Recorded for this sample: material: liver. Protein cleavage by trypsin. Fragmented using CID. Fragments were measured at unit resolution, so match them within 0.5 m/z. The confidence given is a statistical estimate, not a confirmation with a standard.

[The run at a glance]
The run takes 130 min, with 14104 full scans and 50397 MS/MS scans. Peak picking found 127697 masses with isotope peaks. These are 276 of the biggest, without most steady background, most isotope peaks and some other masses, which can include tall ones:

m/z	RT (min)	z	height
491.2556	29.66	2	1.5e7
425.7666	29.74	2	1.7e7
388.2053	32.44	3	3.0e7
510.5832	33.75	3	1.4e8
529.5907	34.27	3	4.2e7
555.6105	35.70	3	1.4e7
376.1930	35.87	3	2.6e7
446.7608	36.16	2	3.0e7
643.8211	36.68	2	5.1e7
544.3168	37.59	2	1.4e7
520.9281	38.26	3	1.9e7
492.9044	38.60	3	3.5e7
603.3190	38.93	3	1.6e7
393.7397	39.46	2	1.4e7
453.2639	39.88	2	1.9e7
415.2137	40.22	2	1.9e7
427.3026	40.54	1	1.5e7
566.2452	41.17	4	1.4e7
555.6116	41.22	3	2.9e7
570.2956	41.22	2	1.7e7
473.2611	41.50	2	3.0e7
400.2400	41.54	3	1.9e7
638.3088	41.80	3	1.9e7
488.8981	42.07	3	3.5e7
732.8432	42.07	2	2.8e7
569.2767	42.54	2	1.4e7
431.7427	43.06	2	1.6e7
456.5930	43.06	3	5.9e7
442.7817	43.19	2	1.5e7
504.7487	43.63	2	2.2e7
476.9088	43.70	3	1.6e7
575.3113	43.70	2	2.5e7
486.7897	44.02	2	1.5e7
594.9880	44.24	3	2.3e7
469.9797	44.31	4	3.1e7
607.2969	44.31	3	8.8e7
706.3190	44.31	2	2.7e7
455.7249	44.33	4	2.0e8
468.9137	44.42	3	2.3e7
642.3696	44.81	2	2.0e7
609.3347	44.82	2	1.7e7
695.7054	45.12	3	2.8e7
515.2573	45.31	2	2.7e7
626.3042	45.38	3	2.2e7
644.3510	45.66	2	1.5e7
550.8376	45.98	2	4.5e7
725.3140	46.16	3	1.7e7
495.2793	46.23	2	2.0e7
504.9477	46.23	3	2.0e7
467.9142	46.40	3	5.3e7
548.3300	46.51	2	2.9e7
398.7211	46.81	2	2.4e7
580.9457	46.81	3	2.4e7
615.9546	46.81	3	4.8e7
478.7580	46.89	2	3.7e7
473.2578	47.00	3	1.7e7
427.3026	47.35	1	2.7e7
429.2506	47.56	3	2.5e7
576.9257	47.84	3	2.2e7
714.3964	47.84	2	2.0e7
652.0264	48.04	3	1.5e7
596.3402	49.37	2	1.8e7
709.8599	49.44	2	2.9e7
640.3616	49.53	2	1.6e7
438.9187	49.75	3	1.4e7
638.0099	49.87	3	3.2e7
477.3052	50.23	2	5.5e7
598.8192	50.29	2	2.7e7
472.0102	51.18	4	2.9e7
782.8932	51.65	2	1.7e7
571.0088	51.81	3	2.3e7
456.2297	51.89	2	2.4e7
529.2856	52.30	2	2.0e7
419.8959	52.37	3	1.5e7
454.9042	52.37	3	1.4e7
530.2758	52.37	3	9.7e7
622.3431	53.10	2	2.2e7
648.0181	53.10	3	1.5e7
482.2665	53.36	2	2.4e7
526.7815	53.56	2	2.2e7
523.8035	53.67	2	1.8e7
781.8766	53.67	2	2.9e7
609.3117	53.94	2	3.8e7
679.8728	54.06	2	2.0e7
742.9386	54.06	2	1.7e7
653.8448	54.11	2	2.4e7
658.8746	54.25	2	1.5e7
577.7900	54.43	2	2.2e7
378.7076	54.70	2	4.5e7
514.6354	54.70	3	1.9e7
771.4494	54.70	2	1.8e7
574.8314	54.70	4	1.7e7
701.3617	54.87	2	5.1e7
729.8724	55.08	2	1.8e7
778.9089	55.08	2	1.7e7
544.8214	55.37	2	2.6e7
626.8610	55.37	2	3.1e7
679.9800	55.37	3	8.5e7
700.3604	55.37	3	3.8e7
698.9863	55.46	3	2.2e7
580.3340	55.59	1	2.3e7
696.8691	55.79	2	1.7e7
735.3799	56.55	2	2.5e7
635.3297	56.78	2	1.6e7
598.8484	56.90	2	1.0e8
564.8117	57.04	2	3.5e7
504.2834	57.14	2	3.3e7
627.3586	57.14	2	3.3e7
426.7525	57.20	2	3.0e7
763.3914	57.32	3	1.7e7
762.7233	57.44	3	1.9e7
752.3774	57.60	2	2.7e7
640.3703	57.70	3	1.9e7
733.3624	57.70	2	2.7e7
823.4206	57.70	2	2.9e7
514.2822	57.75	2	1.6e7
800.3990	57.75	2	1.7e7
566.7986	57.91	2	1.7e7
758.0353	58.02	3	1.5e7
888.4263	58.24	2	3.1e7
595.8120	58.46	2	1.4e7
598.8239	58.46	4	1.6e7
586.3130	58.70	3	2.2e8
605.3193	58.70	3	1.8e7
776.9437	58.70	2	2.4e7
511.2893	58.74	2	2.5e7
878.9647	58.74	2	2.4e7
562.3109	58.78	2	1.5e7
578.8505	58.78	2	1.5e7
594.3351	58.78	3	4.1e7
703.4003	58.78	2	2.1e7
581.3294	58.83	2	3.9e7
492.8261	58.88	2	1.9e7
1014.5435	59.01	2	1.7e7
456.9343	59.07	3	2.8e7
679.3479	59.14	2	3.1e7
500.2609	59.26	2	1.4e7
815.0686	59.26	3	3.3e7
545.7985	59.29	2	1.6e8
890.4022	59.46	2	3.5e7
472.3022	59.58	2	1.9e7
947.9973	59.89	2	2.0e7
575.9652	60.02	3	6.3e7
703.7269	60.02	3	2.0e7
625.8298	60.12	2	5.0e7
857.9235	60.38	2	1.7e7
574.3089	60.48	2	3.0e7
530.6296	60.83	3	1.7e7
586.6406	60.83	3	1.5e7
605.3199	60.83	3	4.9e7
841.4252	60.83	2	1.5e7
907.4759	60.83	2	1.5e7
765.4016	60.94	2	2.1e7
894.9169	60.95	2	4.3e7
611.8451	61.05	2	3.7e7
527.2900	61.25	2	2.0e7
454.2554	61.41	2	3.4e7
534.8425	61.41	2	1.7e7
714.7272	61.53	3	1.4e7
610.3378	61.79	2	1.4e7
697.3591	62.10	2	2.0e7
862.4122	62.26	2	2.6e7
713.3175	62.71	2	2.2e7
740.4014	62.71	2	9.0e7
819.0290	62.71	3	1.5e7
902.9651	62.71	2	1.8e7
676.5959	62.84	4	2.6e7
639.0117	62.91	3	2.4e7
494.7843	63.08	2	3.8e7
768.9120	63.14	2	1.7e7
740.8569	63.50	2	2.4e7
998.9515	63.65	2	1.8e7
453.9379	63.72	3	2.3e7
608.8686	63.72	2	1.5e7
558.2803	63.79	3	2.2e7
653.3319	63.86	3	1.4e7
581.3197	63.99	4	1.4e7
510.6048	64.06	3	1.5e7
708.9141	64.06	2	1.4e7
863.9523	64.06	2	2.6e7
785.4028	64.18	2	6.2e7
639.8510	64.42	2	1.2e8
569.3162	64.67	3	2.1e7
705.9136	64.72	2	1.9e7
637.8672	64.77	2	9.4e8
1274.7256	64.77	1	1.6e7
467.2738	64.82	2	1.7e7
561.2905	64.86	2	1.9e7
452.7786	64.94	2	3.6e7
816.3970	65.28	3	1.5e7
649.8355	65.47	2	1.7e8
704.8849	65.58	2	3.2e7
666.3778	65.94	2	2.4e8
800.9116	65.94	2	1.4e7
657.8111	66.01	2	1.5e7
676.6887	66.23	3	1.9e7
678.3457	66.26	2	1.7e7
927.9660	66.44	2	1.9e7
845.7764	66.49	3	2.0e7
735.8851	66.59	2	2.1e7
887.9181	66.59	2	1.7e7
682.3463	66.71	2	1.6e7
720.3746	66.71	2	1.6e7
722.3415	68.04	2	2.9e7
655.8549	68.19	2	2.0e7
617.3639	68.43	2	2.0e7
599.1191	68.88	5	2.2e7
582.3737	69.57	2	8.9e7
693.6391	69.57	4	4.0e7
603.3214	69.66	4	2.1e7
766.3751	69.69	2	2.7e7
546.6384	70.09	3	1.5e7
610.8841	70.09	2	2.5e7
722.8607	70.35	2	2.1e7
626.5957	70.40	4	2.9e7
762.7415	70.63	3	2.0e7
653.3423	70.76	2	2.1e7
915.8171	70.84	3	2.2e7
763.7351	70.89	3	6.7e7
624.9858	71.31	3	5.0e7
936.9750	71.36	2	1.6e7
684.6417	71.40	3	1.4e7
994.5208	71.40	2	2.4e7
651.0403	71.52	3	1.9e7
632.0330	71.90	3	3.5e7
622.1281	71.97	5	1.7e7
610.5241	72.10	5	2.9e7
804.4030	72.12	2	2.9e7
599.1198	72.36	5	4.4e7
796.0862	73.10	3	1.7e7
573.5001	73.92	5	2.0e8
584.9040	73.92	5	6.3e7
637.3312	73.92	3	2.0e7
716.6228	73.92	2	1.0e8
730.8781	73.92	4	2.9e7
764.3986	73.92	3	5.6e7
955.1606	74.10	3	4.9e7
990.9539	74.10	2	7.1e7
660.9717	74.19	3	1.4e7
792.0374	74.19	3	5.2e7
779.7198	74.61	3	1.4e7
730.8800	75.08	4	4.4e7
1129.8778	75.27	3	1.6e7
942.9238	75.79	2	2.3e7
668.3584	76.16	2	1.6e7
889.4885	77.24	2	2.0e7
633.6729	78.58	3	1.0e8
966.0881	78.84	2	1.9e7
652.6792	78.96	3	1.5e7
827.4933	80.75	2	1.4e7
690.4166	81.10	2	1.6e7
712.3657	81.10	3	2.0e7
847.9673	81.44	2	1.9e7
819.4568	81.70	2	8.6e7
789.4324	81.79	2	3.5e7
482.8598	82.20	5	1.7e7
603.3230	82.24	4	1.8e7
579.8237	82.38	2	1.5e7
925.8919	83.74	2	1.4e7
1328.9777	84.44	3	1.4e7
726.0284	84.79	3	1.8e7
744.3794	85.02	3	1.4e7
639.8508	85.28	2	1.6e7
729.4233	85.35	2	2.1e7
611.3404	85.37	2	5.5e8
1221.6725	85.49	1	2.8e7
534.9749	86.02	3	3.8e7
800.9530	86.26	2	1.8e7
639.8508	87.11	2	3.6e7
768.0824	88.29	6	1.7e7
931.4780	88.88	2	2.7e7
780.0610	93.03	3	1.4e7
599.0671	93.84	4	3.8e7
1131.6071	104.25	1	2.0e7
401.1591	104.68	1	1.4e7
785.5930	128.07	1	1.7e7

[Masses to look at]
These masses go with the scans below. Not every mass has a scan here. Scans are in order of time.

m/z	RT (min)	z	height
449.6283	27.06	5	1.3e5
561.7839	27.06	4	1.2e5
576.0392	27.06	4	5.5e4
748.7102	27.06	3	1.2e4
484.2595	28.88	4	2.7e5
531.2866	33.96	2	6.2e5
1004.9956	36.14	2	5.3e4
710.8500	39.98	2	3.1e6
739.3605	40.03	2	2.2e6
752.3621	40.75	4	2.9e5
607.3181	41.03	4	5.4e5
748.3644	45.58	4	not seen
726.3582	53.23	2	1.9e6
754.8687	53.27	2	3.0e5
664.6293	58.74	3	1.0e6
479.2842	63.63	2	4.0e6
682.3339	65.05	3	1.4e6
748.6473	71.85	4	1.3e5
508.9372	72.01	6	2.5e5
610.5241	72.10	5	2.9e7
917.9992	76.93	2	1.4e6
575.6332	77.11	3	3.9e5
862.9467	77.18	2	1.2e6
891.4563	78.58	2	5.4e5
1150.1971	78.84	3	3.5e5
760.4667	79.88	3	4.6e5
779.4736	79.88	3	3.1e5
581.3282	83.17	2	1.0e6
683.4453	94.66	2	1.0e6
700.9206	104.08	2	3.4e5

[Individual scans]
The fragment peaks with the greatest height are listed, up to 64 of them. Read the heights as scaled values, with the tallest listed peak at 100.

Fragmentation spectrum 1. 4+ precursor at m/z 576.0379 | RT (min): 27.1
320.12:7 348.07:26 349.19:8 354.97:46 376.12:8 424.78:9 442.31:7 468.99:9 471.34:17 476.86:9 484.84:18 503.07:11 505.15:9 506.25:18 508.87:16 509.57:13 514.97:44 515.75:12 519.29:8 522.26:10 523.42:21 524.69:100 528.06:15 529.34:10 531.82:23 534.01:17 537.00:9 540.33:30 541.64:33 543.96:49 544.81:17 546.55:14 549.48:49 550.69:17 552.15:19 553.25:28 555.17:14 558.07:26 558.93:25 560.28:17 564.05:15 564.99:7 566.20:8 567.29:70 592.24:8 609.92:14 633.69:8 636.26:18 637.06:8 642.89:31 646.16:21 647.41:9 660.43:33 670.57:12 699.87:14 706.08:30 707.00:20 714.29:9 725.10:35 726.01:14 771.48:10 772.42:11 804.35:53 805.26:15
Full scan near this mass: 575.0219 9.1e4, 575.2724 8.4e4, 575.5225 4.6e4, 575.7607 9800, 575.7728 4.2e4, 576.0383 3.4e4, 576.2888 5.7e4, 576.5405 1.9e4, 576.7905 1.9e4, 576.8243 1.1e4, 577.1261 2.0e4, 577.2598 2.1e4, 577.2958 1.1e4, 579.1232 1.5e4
Fragment assignments: none
Call: no peptide assigned

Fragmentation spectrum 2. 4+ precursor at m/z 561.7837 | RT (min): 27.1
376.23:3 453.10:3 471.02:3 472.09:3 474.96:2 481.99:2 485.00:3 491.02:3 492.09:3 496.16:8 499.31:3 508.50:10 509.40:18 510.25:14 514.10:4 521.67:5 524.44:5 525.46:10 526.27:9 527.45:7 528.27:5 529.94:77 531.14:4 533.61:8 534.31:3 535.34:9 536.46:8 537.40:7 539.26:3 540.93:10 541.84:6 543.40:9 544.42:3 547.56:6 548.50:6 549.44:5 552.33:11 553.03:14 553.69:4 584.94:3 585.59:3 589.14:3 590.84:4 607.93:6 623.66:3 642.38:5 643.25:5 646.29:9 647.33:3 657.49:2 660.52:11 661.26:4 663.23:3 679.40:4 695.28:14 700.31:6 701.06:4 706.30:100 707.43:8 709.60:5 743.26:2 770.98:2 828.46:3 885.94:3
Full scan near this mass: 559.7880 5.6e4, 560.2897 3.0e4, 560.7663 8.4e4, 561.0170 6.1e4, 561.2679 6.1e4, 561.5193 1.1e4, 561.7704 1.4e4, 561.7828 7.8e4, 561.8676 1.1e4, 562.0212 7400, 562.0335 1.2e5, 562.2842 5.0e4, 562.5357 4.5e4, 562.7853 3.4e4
Fragment assignments: y4 at 376.23; y7 +GNV at 646.29; y20 3+ at 660.52; y21 3+ +H at 706.30; b7 at 663.23; y7 13C at 647.33
Call: KHGGPADEERHVGDLGNVTAGK - 99%

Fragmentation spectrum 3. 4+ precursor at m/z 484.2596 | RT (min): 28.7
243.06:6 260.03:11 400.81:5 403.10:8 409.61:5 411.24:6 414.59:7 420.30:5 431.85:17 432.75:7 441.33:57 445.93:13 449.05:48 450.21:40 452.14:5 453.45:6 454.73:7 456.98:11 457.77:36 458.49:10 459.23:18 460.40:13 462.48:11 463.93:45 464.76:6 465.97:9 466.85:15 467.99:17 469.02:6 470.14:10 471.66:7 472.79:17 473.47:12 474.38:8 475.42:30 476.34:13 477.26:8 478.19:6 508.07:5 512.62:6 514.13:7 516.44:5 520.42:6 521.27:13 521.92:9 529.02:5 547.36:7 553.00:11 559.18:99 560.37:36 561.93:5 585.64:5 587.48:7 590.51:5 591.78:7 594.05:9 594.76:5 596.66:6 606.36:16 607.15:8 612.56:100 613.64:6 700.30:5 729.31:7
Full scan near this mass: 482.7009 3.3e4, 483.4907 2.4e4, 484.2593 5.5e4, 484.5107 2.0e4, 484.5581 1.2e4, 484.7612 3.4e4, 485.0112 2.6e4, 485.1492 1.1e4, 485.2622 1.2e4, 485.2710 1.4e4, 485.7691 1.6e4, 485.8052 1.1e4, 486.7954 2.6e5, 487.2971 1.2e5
Fragment assignments: y6 at 700.30; y8 2+ +PV at 449.05; y10 2+ +K(cam)T at 591.78; y14 3+ at 559.18; y15 3+ +C(cam) at 612.56; b2 +VC(cam) at 260.03; b11 3+ at 441.33
Call: VC(cam)LLHEK(cam)TPVSEHVTK - 15%; VC(cam)LLH(cam)EKTPVSEHVTK - 10%; VC(cam)LLHEKTPVSEH(cam)VTK - 10%; VC(cam)LLHE(cam)KTPVSEHVTK - 5%
The peaks do not settle the modification site.

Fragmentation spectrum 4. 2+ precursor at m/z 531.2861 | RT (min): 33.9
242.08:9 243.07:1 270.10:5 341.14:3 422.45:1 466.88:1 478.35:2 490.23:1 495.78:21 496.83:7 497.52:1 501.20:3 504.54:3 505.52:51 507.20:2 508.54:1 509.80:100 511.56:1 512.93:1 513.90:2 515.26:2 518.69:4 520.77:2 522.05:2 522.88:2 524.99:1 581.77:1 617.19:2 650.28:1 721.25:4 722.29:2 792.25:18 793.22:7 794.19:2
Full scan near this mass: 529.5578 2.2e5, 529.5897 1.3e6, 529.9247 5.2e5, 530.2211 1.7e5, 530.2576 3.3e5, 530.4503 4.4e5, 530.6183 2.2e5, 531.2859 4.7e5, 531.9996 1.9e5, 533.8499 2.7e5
Fragment assignments: y6 at 721.25; y7 +A at 792.25; b2 +(cam)-VL at 270.10; b3 +A at 341.14; a2 at 242.08; y6 13C at 722.29; y7 13C at 793.22
Call: (cam)-VLAAC(cam)LTEK - 35%

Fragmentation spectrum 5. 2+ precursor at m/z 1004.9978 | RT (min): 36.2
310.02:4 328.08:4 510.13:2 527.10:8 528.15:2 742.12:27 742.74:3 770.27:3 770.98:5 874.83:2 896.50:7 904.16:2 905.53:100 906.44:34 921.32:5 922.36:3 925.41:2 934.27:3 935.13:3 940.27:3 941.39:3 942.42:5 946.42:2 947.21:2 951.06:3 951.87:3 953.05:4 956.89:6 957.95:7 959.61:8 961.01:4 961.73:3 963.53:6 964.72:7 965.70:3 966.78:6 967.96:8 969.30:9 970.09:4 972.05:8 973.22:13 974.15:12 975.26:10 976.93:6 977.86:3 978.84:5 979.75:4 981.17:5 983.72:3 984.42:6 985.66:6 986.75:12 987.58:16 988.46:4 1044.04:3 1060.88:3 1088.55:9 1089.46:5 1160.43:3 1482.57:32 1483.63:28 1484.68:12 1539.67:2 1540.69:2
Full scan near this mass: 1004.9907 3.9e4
Fragment assignments: none
Call: unassigned

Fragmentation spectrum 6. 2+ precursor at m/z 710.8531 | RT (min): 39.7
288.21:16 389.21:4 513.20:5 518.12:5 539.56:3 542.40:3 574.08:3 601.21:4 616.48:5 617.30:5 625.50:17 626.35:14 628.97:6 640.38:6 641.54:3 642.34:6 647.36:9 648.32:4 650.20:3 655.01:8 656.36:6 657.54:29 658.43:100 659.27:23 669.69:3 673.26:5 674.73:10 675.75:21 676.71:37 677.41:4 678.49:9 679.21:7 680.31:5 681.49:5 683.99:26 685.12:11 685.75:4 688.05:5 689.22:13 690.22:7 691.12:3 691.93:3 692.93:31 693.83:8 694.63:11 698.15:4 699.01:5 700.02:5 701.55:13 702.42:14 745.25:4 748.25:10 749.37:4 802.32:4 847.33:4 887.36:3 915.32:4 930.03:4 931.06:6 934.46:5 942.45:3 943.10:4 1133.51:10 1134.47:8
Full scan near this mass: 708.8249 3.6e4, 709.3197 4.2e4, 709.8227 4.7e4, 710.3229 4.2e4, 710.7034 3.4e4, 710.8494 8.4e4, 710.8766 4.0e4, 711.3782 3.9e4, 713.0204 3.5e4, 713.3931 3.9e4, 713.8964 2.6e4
Fragment assignments: y2 +LR at 288.21; y3 +T at 389.21; y4 +E at 518.12; y5 +E at 647.36; y6 +T at 748.25; y7 +V at 847.33; y8 +S at 934.46; b7 at 673.26; b11 at 1133.51; b7-NH3 at 656.36; y5 13C at 648.32; y6 13C at 749.37; b11 13C at 1134.47
Call: GLNSDSVTEETLR - 90%

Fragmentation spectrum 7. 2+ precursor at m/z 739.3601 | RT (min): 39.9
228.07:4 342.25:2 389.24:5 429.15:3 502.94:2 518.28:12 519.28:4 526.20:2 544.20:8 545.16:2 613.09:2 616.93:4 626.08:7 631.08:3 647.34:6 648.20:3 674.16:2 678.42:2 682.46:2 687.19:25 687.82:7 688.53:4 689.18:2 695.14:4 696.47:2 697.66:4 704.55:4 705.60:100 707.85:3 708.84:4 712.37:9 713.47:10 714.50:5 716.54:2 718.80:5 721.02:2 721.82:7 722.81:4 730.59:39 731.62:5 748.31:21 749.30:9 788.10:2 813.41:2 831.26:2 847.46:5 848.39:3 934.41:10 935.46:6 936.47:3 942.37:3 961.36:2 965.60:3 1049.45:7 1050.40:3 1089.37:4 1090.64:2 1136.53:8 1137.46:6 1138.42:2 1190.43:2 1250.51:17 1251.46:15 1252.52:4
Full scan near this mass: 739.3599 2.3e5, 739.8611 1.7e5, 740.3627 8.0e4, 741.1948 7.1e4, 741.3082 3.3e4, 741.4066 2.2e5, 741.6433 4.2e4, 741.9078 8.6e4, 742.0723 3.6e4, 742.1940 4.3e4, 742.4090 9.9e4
Compared with scan 6, this peptide measures about 57.01 Da heavier. The peaks in common include scan 6's y3, y4, y5, y6, y7 and y8. Moved by the same mass: that scan's b11 to 1190.43.
Fragment assignments: y3 +TLR at 389.24; y4 +E at 518.28; y5 +E at 647.34; y6 +T at 748.31; y7 +V at 847.46; y8 +S at 934.41; y9 +D at 1049.45; y10 +S at 1136.53; y11 +N at 1250.51; y12 2+ +L at 682.46; b2 +(cam)-GL at 228.07; b3 +N at 342.25; b4 +S at 429.15; b5 +D at 544.20; b8 +SVT at 831.26; b10 +EE at 1089.37; b11 +T at 1190.43; b5-H2O at 526.20; b7-H2O at 712.37; b8-H2O at 813.41; b9-H2O at 942.37; precursor-H2O 2+ at 730.59; y4 13C at 519.28; b5 13C at 545.16; y5 13C at 648.20; y6 13C at 749.30; y7 13C at 848.39; y8 13C at 935.46; y9 13C at 1050.40; y10 13C at 1137.46; y11 13C at 1251.46
Call: (cam)-GLNSDSVTEETLR - 85%

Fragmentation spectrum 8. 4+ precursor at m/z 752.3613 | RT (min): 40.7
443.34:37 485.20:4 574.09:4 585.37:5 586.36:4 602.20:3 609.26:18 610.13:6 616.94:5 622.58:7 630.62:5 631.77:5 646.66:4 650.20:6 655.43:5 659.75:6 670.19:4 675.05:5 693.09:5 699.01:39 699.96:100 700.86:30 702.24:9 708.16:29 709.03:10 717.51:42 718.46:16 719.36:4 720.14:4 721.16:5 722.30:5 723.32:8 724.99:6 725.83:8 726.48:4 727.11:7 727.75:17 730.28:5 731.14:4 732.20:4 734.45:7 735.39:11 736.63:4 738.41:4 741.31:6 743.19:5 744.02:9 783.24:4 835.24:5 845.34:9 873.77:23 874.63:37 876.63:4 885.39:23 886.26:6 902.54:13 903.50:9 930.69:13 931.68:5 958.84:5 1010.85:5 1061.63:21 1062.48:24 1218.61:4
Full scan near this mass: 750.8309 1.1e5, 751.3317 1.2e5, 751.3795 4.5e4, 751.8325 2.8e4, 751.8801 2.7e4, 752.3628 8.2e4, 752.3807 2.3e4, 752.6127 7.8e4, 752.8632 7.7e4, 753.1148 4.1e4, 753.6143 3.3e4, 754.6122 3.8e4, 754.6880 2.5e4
Fragment assignments: none
Call: not identified

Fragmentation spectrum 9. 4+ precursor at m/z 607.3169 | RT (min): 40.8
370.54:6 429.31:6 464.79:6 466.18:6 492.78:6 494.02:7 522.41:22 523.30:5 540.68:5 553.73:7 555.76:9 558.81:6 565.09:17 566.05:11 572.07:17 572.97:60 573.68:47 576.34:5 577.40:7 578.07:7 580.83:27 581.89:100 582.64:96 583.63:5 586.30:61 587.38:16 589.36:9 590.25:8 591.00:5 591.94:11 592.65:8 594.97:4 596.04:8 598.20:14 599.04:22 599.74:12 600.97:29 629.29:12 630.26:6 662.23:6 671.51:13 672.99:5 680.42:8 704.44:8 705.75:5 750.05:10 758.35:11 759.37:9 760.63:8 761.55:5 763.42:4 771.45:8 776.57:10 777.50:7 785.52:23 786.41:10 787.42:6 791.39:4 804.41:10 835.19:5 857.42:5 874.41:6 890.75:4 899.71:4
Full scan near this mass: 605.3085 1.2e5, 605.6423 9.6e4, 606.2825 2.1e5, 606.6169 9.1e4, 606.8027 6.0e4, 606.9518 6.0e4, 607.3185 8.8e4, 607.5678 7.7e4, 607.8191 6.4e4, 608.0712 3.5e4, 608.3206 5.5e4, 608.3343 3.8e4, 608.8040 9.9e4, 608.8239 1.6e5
Fragment assignments: y3 +YRK at 466.18; y4 +Y at 629.29; y5 +E at 758.35; y6 +V at 857.42; y12 2+ at 750.05; b6 at 791.39; b11 2+ at 680.42; b13 2+ +PL at 785.52; b11-H2O 2+ at 671.51; b13-H2O 2+ at 776.57; y4 13C at 630.26
Call: (cam)-TRLEAYHTQTTPLVEYYRK - 15%; TRLE(cam)AYHTQTTPLVEYYRK - 10%; TRLEAYH(cam)TQTTPLVEYYRK - 10%
The peaks do not settle the modification site.

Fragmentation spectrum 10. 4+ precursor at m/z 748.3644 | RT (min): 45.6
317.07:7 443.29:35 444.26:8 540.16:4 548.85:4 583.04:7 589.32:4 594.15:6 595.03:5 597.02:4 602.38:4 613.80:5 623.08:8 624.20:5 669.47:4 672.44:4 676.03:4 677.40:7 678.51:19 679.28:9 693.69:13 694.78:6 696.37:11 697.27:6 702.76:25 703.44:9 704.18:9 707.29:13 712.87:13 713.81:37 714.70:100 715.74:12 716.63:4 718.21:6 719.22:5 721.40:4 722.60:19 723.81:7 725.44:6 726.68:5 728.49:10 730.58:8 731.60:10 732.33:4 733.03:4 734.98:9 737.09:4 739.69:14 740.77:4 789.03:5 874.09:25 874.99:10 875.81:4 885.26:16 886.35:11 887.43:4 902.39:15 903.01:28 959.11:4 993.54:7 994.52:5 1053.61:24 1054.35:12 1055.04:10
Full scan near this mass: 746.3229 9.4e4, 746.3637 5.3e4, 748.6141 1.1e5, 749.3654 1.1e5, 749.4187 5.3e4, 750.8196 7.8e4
Fragment assignments: y8 at 885.26; y8 2+ at 443.29; y13 2+ at 704.18; y14 2+ +G at 732.33; y16 2+ +PE(cam) at 874.09; y17 2+ +G at 902.39; y18 2+ +I at 959.11; b6 at 540.16; b21 2+ at 1053.61; b21 3+ at 702.76; y8 13C at 886.35
Call: ASGKPVAATMC(cam)IGPE(cam)GDLHGVPPGEC(cam)AVR - 15%; ASGKPVAATMC(cam)IGPEGDLH(cam)GVPPGEC(cam)AVR - 10%; (cam)-ASGKPVAATMC(cam)IGPEGDLHGVPPGEC(cam)AVR - 5%; ASGKPVAATMC(cam)IGPEGD(cam)LHGVPPGEC(cam)AVR - 5%
The peaks do not settle the modification site.

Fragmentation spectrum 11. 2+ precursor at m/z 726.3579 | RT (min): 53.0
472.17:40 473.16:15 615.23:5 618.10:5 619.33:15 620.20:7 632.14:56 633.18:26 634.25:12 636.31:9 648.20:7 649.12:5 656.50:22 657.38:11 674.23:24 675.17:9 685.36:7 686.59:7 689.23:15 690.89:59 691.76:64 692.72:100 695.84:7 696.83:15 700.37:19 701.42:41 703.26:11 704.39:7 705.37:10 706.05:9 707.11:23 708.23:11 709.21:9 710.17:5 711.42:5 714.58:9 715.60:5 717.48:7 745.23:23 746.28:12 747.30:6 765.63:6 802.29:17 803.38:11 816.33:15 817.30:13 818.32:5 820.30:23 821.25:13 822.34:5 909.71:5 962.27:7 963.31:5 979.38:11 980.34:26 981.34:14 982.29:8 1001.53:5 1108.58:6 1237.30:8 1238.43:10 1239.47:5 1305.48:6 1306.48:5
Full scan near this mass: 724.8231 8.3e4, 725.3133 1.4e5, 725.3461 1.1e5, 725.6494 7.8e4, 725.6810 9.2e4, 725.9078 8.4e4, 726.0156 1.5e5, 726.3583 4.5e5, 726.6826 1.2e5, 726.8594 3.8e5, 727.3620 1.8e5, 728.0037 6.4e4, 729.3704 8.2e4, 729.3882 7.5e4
Fragment assignments: y4 at 472.17; y5 +C(cam) at 632.14; y6 +I at 745.23; y7 +A at 816.33; y8 +Y at 979.38; y9 +E at 1108.58; y10 2+ +E at 619.33; b4 at 473.16; b5 +Y at 636.31; b6 +A at 707.11; b7 +I at 820.30; b8 +C(cam) at 980.34; b11 +PDL at 1305.48; y5-NH3 at 615.23; b5-H2O at 618.10; b6-H2O at 689.23; b7-H2O at 802.29; y5 13C at 633.18; b6 13C at 708.23; y6 13C at 746.28; b7-H2O 13C at 803.38; b7 13C at 821.25; b8 13C at 981.34; b11 13C at 1306.48
Call: TIEEYAIC(cam)PDLK - 99%

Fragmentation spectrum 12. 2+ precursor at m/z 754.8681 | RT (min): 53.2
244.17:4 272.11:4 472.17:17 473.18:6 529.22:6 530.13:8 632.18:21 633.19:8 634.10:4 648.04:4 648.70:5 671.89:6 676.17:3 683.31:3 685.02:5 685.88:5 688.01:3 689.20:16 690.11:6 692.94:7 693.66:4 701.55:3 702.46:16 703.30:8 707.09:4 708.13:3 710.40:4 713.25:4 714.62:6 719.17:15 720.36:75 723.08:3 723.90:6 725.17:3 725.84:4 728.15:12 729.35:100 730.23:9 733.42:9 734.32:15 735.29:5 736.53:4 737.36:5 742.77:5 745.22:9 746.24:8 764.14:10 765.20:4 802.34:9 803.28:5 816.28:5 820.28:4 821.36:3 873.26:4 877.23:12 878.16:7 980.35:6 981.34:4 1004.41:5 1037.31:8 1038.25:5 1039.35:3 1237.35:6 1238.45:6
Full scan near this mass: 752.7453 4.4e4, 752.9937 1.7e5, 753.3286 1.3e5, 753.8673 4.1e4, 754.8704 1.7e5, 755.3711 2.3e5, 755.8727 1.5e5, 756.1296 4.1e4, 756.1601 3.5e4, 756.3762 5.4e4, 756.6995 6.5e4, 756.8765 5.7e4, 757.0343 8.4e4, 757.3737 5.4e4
Against scan 11, the neutral mass is about 57.02 Da heavier. Shared peaks include that scan's y4, y5, y6 and y7. Moved by the same mass: scan 11's b4 to 530.13, b6 to 764.14, b7 to 877.23, b8 to 1037.31.
Fragment assignments: y4 at 472.17; y5 +C(cam) at 632.18; y6 +I at 745.22; y7 +A at 816.28; y10 +EEY at 1237.35; b2 +(cam)-TI at 272.11; b4 +EE at 530.13; b6 +YA at 764.14; b7 +I at 877.23; b8 +C(cam) at 1037.31; y6-NH3 at 728.15; y4 13C at 473.18; y5 13C at 633.19; b6 13C at 765.20; b7 13C at 878.16; b8 13C at 1038.25; y10 13C at 1238.45
Call: (cam)-TIEEYAIC(cam)PDLK - 85%

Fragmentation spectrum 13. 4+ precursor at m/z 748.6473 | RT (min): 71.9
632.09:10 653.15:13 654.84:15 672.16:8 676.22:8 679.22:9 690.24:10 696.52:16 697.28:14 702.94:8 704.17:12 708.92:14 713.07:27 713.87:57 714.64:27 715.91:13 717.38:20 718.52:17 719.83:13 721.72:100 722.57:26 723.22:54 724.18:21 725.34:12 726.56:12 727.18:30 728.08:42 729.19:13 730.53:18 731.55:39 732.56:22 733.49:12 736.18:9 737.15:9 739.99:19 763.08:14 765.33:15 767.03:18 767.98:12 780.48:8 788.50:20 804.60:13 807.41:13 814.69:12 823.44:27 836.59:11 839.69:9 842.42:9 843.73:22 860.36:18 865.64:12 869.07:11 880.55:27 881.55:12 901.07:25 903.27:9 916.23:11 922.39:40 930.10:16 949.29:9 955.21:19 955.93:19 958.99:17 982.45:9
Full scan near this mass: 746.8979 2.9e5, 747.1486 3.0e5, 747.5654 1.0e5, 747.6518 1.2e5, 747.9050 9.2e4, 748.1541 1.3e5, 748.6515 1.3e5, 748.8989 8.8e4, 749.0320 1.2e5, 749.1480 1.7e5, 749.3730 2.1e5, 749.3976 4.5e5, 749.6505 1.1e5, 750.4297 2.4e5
Fragment assignments: y7 at 807.41; y28 3+ at 922.39; b11 at 982.45; b18 2+ at 865.64; b19 2+ +A at 901.07
Call: KVADALANAAGHLDDLPGALSALSDLHAHK - 99%

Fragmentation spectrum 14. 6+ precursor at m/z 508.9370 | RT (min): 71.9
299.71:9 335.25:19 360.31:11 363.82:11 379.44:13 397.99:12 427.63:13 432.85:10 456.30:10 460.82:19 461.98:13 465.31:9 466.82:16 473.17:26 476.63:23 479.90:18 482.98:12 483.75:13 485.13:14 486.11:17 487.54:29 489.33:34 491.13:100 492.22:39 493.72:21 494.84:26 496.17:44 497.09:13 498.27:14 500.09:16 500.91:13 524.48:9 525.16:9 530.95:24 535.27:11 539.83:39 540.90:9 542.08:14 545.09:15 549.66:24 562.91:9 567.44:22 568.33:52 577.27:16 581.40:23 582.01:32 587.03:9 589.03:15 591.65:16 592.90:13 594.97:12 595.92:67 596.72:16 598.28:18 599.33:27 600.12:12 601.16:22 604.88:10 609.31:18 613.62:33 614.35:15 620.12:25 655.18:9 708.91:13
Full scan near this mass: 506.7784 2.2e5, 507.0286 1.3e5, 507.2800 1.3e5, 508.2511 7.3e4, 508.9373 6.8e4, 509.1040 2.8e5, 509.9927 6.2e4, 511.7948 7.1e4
Fragment assignments: y10 2+ at 539.83
Call: (cam)-KVADALANAAGHLDDLPGALSALSDLHAHK - 55%

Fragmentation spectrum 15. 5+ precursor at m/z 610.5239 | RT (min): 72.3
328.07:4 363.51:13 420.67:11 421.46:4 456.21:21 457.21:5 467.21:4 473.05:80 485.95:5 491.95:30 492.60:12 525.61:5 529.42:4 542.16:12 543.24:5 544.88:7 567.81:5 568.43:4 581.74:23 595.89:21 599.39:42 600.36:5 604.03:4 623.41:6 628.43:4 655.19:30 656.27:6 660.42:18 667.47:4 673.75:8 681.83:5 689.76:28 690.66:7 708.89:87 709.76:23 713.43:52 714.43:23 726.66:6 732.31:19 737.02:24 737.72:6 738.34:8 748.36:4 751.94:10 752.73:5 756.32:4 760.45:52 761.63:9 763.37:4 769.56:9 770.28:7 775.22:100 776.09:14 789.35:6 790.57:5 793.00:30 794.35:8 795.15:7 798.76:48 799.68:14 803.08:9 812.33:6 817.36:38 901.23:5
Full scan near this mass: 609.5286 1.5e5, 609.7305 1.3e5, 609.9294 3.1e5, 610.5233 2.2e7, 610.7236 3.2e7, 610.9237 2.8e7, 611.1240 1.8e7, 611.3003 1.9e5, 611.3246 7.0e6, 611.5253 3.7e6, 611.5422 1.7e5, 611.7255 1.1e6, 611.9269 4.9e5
Fragment assignments: y13 2+ at 660.42; y14 2+ +P at 708.89; y20 3+ at 689.76; y21 3+ +A at 713.43; y22 3+ +A at 737.02; y23 3+ +N at 775.22; y24 3+ +A at 798.76; b5 at 542.16; b6 +L at 655.19; b7 2+ +A at 363.51; b8 2+ +N at 420.67; b9 2+ +A at 456.21; b15 2+ at 760.45; b16 2+ +L at 817.36; y7-H2O at 789.35; y4 or b10 2+ at 491.95; b5 13C at 543.24; b6 13C at 656.27
Call: (cam)-KVADALANAAGHLDDLPGALSALSDLHAHK - 30%

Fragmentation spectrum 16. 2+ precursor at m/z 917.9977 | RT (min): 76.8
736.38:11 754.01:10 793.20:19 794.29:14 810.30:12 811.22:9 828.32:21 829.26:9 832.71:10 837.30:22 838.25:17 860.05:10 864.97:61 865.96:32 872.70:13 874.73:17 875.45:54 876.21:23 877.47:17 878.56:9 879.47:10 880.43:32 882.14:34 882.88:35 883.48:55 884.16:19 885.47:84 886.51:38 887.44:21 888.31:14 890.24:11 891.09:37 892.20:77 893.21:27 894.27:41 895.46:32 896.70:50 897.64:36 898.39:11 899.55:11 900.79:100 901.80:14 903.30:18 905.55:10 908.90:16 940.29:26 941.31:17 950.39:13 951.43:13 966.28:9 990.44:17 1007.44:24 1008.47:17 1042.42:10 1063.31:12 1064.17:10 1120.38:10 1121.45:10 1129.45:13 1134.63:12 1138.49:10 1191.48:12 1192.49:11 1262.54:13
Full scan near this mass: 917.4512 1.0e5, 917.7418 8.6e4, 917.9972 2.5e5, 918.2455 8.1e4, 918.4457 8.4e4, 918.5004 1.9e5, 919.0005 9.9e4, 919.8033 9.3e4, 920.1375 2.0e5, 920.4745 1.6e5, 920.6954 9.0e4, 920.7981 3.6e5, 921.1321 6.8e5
Fragment assignments: none
Call: no reliable match

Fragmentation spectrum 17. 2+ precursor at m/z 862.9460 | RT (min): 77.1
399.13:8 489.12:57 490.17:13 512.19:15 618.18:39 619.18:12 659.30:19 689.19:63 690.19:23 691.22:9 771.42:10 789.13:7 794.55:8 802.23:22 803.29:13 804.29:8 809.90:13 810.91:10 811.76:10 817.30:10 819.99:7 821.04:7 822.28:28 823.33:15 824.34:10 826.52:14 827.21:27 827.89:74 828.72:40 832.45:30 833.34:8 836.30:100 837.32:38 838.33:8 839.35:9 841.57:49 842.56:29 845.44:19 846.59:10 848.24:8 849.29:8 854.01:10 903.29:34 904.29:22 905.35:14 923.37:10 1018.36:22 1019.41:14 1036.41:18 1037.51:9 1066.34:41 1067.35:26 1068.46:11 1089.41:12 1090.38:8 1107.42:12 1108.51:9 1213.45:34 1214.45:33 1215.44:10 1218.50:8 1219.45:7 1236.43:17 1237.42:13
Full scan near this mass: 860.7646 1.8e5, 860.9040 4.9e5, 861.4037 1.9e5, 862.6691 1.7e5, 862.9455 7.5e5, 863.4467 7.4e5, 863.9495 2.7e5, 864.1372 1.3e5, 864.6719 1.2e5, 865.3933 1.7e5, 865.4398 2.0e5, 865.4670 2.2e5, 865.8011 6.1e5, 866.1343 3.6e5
Fragment assignments: y4 at 489.12; y5 +E at 618.18; y6 +A at 689.19; y7 +I at 802.23; y8 +T at 903.29; y9 +Y at 1066.34; y10 +F at 1213.45; b4 at 399.13; b5 +L at 512.19; b6 +F at 659.30; b7 +Y at 822.28; b8 +T at 923.37; b9 +I at 1036.41; b10 +A at 1107.42; b11 +E at 1236.43; b9-H2O at 1018.36; b10-H2O at 1089.41; b11-H2O at 1218.50; precursor-H2O 2+ at 854.01; y4 13C at 490.17; y5 13C at 619.18; y6 13C at 690.19; y7 13C at 803.29; b7 13C at 823.33; y8 13C at 904.29; b9-H2O 13C at 1019.41; b9 13C at 1037.51; y9 13C at 1067.35; b10-H2O 13C at 1090.38; b10 13C at 1108.51; y10 13C at 1214.45; b11-H2O 13C at 1219.45; b11 13C at 1237.42
Call: LGDLLFYTIAEGQER - 99%

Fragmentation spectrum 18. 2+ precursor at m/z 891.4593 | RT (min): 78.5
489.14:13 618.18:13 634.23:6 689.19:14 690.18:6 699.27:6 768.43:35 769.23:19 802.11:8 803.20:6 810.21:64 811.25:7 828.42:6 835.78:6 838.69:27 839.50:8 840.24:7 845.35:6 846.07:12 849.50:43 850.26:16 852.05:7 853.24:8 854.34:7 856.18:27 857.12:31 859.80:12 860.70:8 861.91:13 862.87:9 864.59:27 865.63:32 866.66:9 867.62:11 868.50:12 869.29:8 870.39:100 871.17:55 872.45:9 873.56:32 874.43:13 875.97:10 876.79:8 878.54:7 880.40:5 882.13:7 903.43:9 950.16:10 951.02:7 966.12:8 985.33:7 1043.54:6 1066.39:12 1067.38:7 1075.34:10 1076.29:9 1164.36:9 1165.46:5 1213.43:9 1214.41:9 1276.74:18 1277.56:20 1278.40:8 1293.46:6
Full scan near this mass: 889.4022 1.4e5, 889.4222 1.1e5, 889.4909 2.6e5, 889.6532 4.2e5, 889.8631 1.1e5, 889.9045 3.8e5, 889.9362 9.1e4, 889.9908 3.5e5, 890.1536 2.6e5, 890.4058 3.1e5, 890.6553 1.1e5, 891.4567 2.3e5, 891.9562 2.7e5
Fragment assignments: y4 at 489.14; y5 +E at 618.18; y6 +A at 689.19; y8 +TI at 903.43; y9 +Y at 1066.39; y10 +F at 1213.43; b10 at 1164.36; b11 +E at 1293.46; b9-H2O at 1075.34; y6 13C at 690.18; y9 13C at 1067.38; b10 13C at 1165.46
Call: (cam)-LGDLLFYTIAEGQER - 30%

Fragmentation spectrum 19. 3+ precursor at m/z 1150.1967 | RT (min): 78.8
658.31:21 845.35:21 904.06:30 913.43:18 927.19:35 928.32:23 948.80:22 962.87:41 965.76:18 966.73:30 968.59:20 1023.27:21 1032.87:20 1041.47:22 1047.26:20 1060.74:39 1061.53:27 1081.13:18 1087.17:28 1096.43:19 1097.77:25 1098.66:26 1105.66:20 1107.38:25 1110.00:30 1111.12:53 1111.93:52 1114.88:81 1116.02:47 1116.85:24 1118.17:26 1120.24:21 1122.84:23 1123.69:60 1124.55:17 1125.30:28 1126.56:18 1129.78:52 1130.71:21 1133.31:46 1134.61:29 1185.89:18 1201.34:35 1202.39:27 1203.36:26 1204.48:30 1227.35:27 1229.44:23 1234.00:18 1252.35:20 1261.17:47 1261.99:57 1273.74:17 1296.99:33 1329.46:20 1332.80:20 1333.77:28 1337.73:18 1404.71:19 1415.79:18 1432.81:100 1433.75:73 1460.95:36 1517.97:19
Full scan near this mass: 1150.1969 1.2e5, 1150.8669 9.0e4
Fragment assignments: y5 at 658.31; y9 at 1201.34; y18 2+ at 1060.74; y19 2+ +T at 1111.12; y20 2+ +W at 1204.48; y22 2+ +GG at 1261.17; y23 2+ +A at 1296.99; y27 2+ at 1460.95; b12 at 1041.47; b20 2+ at 965.76; y9 13C at 1202.39
Call: VAQTQAGEAAGGWTGQESLSDSDPEMWELLQR selected as M+1 - 65%; VAQTQAGEAAGGWTGQESLSDSDPEMWELLQ(deam)R - 15%
A deamidated peptide is hard to tell from a heavier isotope of the unmodified one.

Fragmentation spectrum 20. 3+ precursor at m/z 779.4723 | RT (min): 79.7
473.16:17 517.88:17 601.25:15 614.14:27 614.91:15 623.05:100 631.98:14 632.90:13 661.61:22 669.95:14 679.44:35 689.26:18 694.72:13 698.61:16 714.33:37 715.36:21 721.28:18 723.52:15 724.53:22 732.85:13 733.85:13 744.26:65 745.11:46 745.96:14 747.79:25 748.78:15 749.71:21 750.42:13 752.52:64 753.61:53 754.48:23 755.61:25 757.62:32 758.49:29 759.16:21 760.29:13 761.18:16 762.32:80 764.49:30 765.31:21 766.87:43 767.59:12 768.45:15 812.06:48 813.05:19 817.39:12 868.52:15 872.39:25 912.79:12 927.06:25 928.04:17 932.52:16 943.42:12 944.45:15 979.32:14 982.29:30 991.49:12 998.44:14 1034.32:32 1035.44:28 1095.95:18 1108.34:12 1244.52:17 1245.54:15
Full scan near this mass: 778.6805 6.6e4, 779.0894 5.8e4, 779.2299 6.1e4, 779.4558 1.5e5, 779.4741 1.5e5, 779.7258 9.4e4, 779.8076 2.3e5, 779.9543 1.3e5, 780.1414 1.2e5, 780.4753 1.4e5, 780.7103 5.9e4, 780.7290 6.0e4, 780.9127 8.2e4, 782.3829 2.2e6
Fragment assignments: y4 at 473.16; y5 +Q at 601.25; y6 +L at 714.33; y14 2+ at 766.87; y15 2+ +T at 817.39; y19 2+ at 991.49; b13 2+ at 669.95; b14 2+ +G at 698.61; b15 2+ +N at 755.61; b16 2+ +I at 812.06; b17 2+ +L at 868.52; b18 2+ +Q at 932.52; b21 2+ +INV at 1095.95; y9 or b10-NH3 at 998.44; y6 13C at 715.36
Call: (cam)-GKLPPGPTPLPIIGNILQINVK - 60%

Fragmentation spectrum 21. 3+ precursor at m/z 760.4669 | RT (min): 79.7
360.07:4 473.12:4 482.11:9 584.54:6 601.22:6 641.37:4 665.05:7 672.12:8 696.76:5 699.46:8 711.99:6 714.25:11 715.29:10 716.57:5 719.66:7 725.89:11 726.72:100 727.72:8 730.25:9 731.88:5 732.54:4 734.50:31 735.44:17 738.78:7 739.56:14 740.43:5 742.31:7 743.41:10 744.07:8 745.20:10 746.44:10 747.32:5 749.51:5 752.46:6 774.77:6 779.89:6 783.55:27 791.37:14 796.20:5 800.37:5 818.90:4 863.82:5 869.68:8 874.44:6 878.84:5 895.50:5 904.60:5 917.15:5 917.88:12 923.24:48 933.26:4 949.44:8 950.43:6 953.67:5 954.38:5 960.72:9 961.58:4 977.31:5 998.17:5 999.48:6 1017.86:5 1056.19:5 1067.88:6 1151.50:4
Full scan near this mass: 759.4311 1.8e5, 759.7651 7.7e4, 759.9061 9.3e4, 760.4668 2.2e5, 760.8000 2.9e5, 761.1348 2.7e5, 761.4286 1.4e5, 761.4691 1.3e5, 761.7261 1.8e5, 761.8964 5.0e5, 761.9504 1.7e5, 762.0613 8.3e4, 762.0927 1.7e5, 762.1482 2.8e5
Fragment assignments: y5 at 601.22; y6 +L at 714.25; b13 2+ at 641.37; b15 2+ +GN at 726.72; b16 2+ +I at 783.55; b19 2+ +LQI at 960.72
Call: GKLPPGPTPLPIIGNILQINVK - 90%

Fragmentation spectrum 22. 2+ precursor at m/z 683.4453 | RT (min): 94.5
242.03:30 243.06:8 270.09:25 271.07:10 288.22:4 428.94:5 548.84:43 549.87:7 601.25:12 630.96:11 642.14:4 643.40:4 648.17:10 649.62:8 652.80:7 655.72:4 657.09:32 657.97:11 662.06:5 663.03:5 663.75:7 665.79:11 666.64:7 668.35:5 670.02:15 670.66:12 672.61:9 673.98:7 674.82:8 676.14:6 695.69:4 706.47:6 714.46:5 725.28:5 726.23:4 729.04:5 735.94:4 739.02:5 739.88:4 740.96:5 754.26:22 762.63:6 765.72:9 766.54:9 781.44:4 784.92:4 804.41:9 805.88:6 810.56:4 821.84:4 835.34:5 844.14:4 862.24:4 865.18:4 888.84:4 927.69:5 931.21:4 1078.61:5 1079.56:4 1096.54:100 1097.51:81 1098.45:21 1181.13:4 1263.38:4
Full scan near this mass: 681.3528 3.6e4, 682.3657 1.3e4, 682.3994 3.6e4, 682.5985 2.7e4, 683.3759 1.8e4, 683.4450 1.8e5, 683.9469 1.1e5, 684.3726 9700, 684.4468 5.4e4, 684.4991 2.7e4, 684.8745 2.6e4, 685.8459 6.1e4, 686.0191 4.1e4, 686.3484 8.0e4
Fragment assignments: y2 +LR at 288.22; y5 +SLL at 601.25; y6 +L at 714.46; y10 at 1096.54; y10 2+ at 548.84; b2 +(cam)-VI at 270.09; y7-NH3 at 810.56; a2 at 242.03; y10 13C at 1097.51
Call: (cam)-VIPTALLSLLLR - 25%

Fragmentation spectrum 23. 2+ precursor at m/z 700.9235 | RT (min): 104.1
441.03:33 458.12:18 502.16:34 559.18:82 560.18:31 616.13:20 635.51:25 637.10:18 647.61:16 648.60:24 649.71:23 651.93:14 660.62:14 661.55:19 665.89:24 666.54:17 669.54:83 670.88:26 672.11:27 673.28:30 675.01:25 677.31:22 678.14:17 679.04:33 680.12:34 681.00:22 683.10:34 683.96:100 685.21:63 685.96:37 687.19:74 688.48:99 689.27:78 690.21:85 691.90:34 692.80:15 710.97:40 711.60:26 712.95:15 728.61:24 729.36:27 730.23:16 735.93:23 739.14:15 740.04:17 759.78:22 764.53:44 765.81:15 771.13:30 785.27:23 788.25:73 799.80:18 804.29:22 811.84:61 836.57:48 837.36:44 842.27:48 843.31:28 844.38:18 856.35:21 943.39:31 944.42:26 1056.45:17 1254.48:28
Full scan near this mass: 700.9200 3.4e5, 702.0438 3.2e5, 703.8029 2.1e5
Fragment assignments: y4 at 502.16; y5 +G at 559.18; y6 +L at 672.11; y7 +L at 785.27; y8 +A at 856.35; y9 +S at 943.39; y10 +L at 1056.45; b4 at 458.12; b6 +SA at 616.13; b7 +L at 729.36; b8 +L at 842.27; b12 at 1254.48; precursor-H2O 2+ at 691.90; y5 13C at 560.18; b7 13C at 730.23; b8 13C at 843.31
Call: (cam)-SSLLSALLGELLK - 65%

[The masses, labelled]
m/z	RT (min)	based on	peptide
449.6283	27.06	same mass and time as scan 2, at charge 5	KHGGPADEERHVGDLGNVTAGK
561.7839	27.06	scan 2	KHGGPADEERHVGDLGNVTAGK
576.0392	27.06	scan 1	unknown
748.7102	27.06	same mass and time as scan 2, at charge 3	KHGGPADEERHVGDLGNVTAGK
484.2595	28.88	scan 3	VC(cam)LLHEK(cam)TPVSEHVTK (only a guess)
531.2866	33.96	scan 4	(cam)-VLAAC(cam)LTEK (only a guess)
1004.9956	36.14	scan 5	unknown
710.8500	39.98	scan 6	GLNSDSVTEETLR
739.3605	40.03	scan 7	(cam)-GLNSDSVTEETLR
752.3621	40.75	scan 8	unknown
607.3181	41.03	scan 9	(cam)-TRLEAYHTQTTPLVEYYRK (only a guess)
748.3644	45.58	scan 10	ASGKPVAATMC(cam)IGPE(cam)GDLHGVPPGEC(cam)AVR (only a guess)
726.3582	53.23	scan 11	TIEEYAIC(cam)PDLK
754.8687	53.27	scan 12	(cam)-TIEEYAIC(cam)PDLK
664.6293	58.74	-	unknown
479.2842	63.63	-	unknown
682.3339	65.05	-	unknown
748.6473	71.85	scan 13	KVADALANAAGHLDDLPGALSALSDLHAHK
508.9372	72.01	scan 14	(cam)-KVADALANAAGHLDDLPGALSALSDLHAHK (uncertain)
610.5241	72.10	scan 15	(cam)-KVADALANAAGHLDDLPGALSALSDLHAHK (only a guess)
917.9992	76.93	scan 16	unknown
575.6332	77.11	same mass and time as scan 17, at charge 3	LGDLLFYTIAEGQER
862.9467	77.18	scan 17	LGDLLFYTIAEGQER
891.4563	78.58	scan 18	(cam)-LGDLLFYTIAEGQER (only a guess)
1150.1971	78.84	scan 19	VAQTQAGEAAGGWTGQESLSDSDPEMWELLQR selected as M+1 (uncertain)
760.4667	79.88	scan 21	GKLPPGPTPLPIIGNILQINVK
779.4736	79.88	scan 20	(cam)-GKLPPGPTPLPIIGNILQINVK (uncertain)
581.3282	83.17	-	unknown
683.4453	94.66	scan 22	(cam)-VIPTALLSLLLR (only a guess)
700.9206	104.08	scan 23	(cam)-SSLLSALLGELLK (uncertain)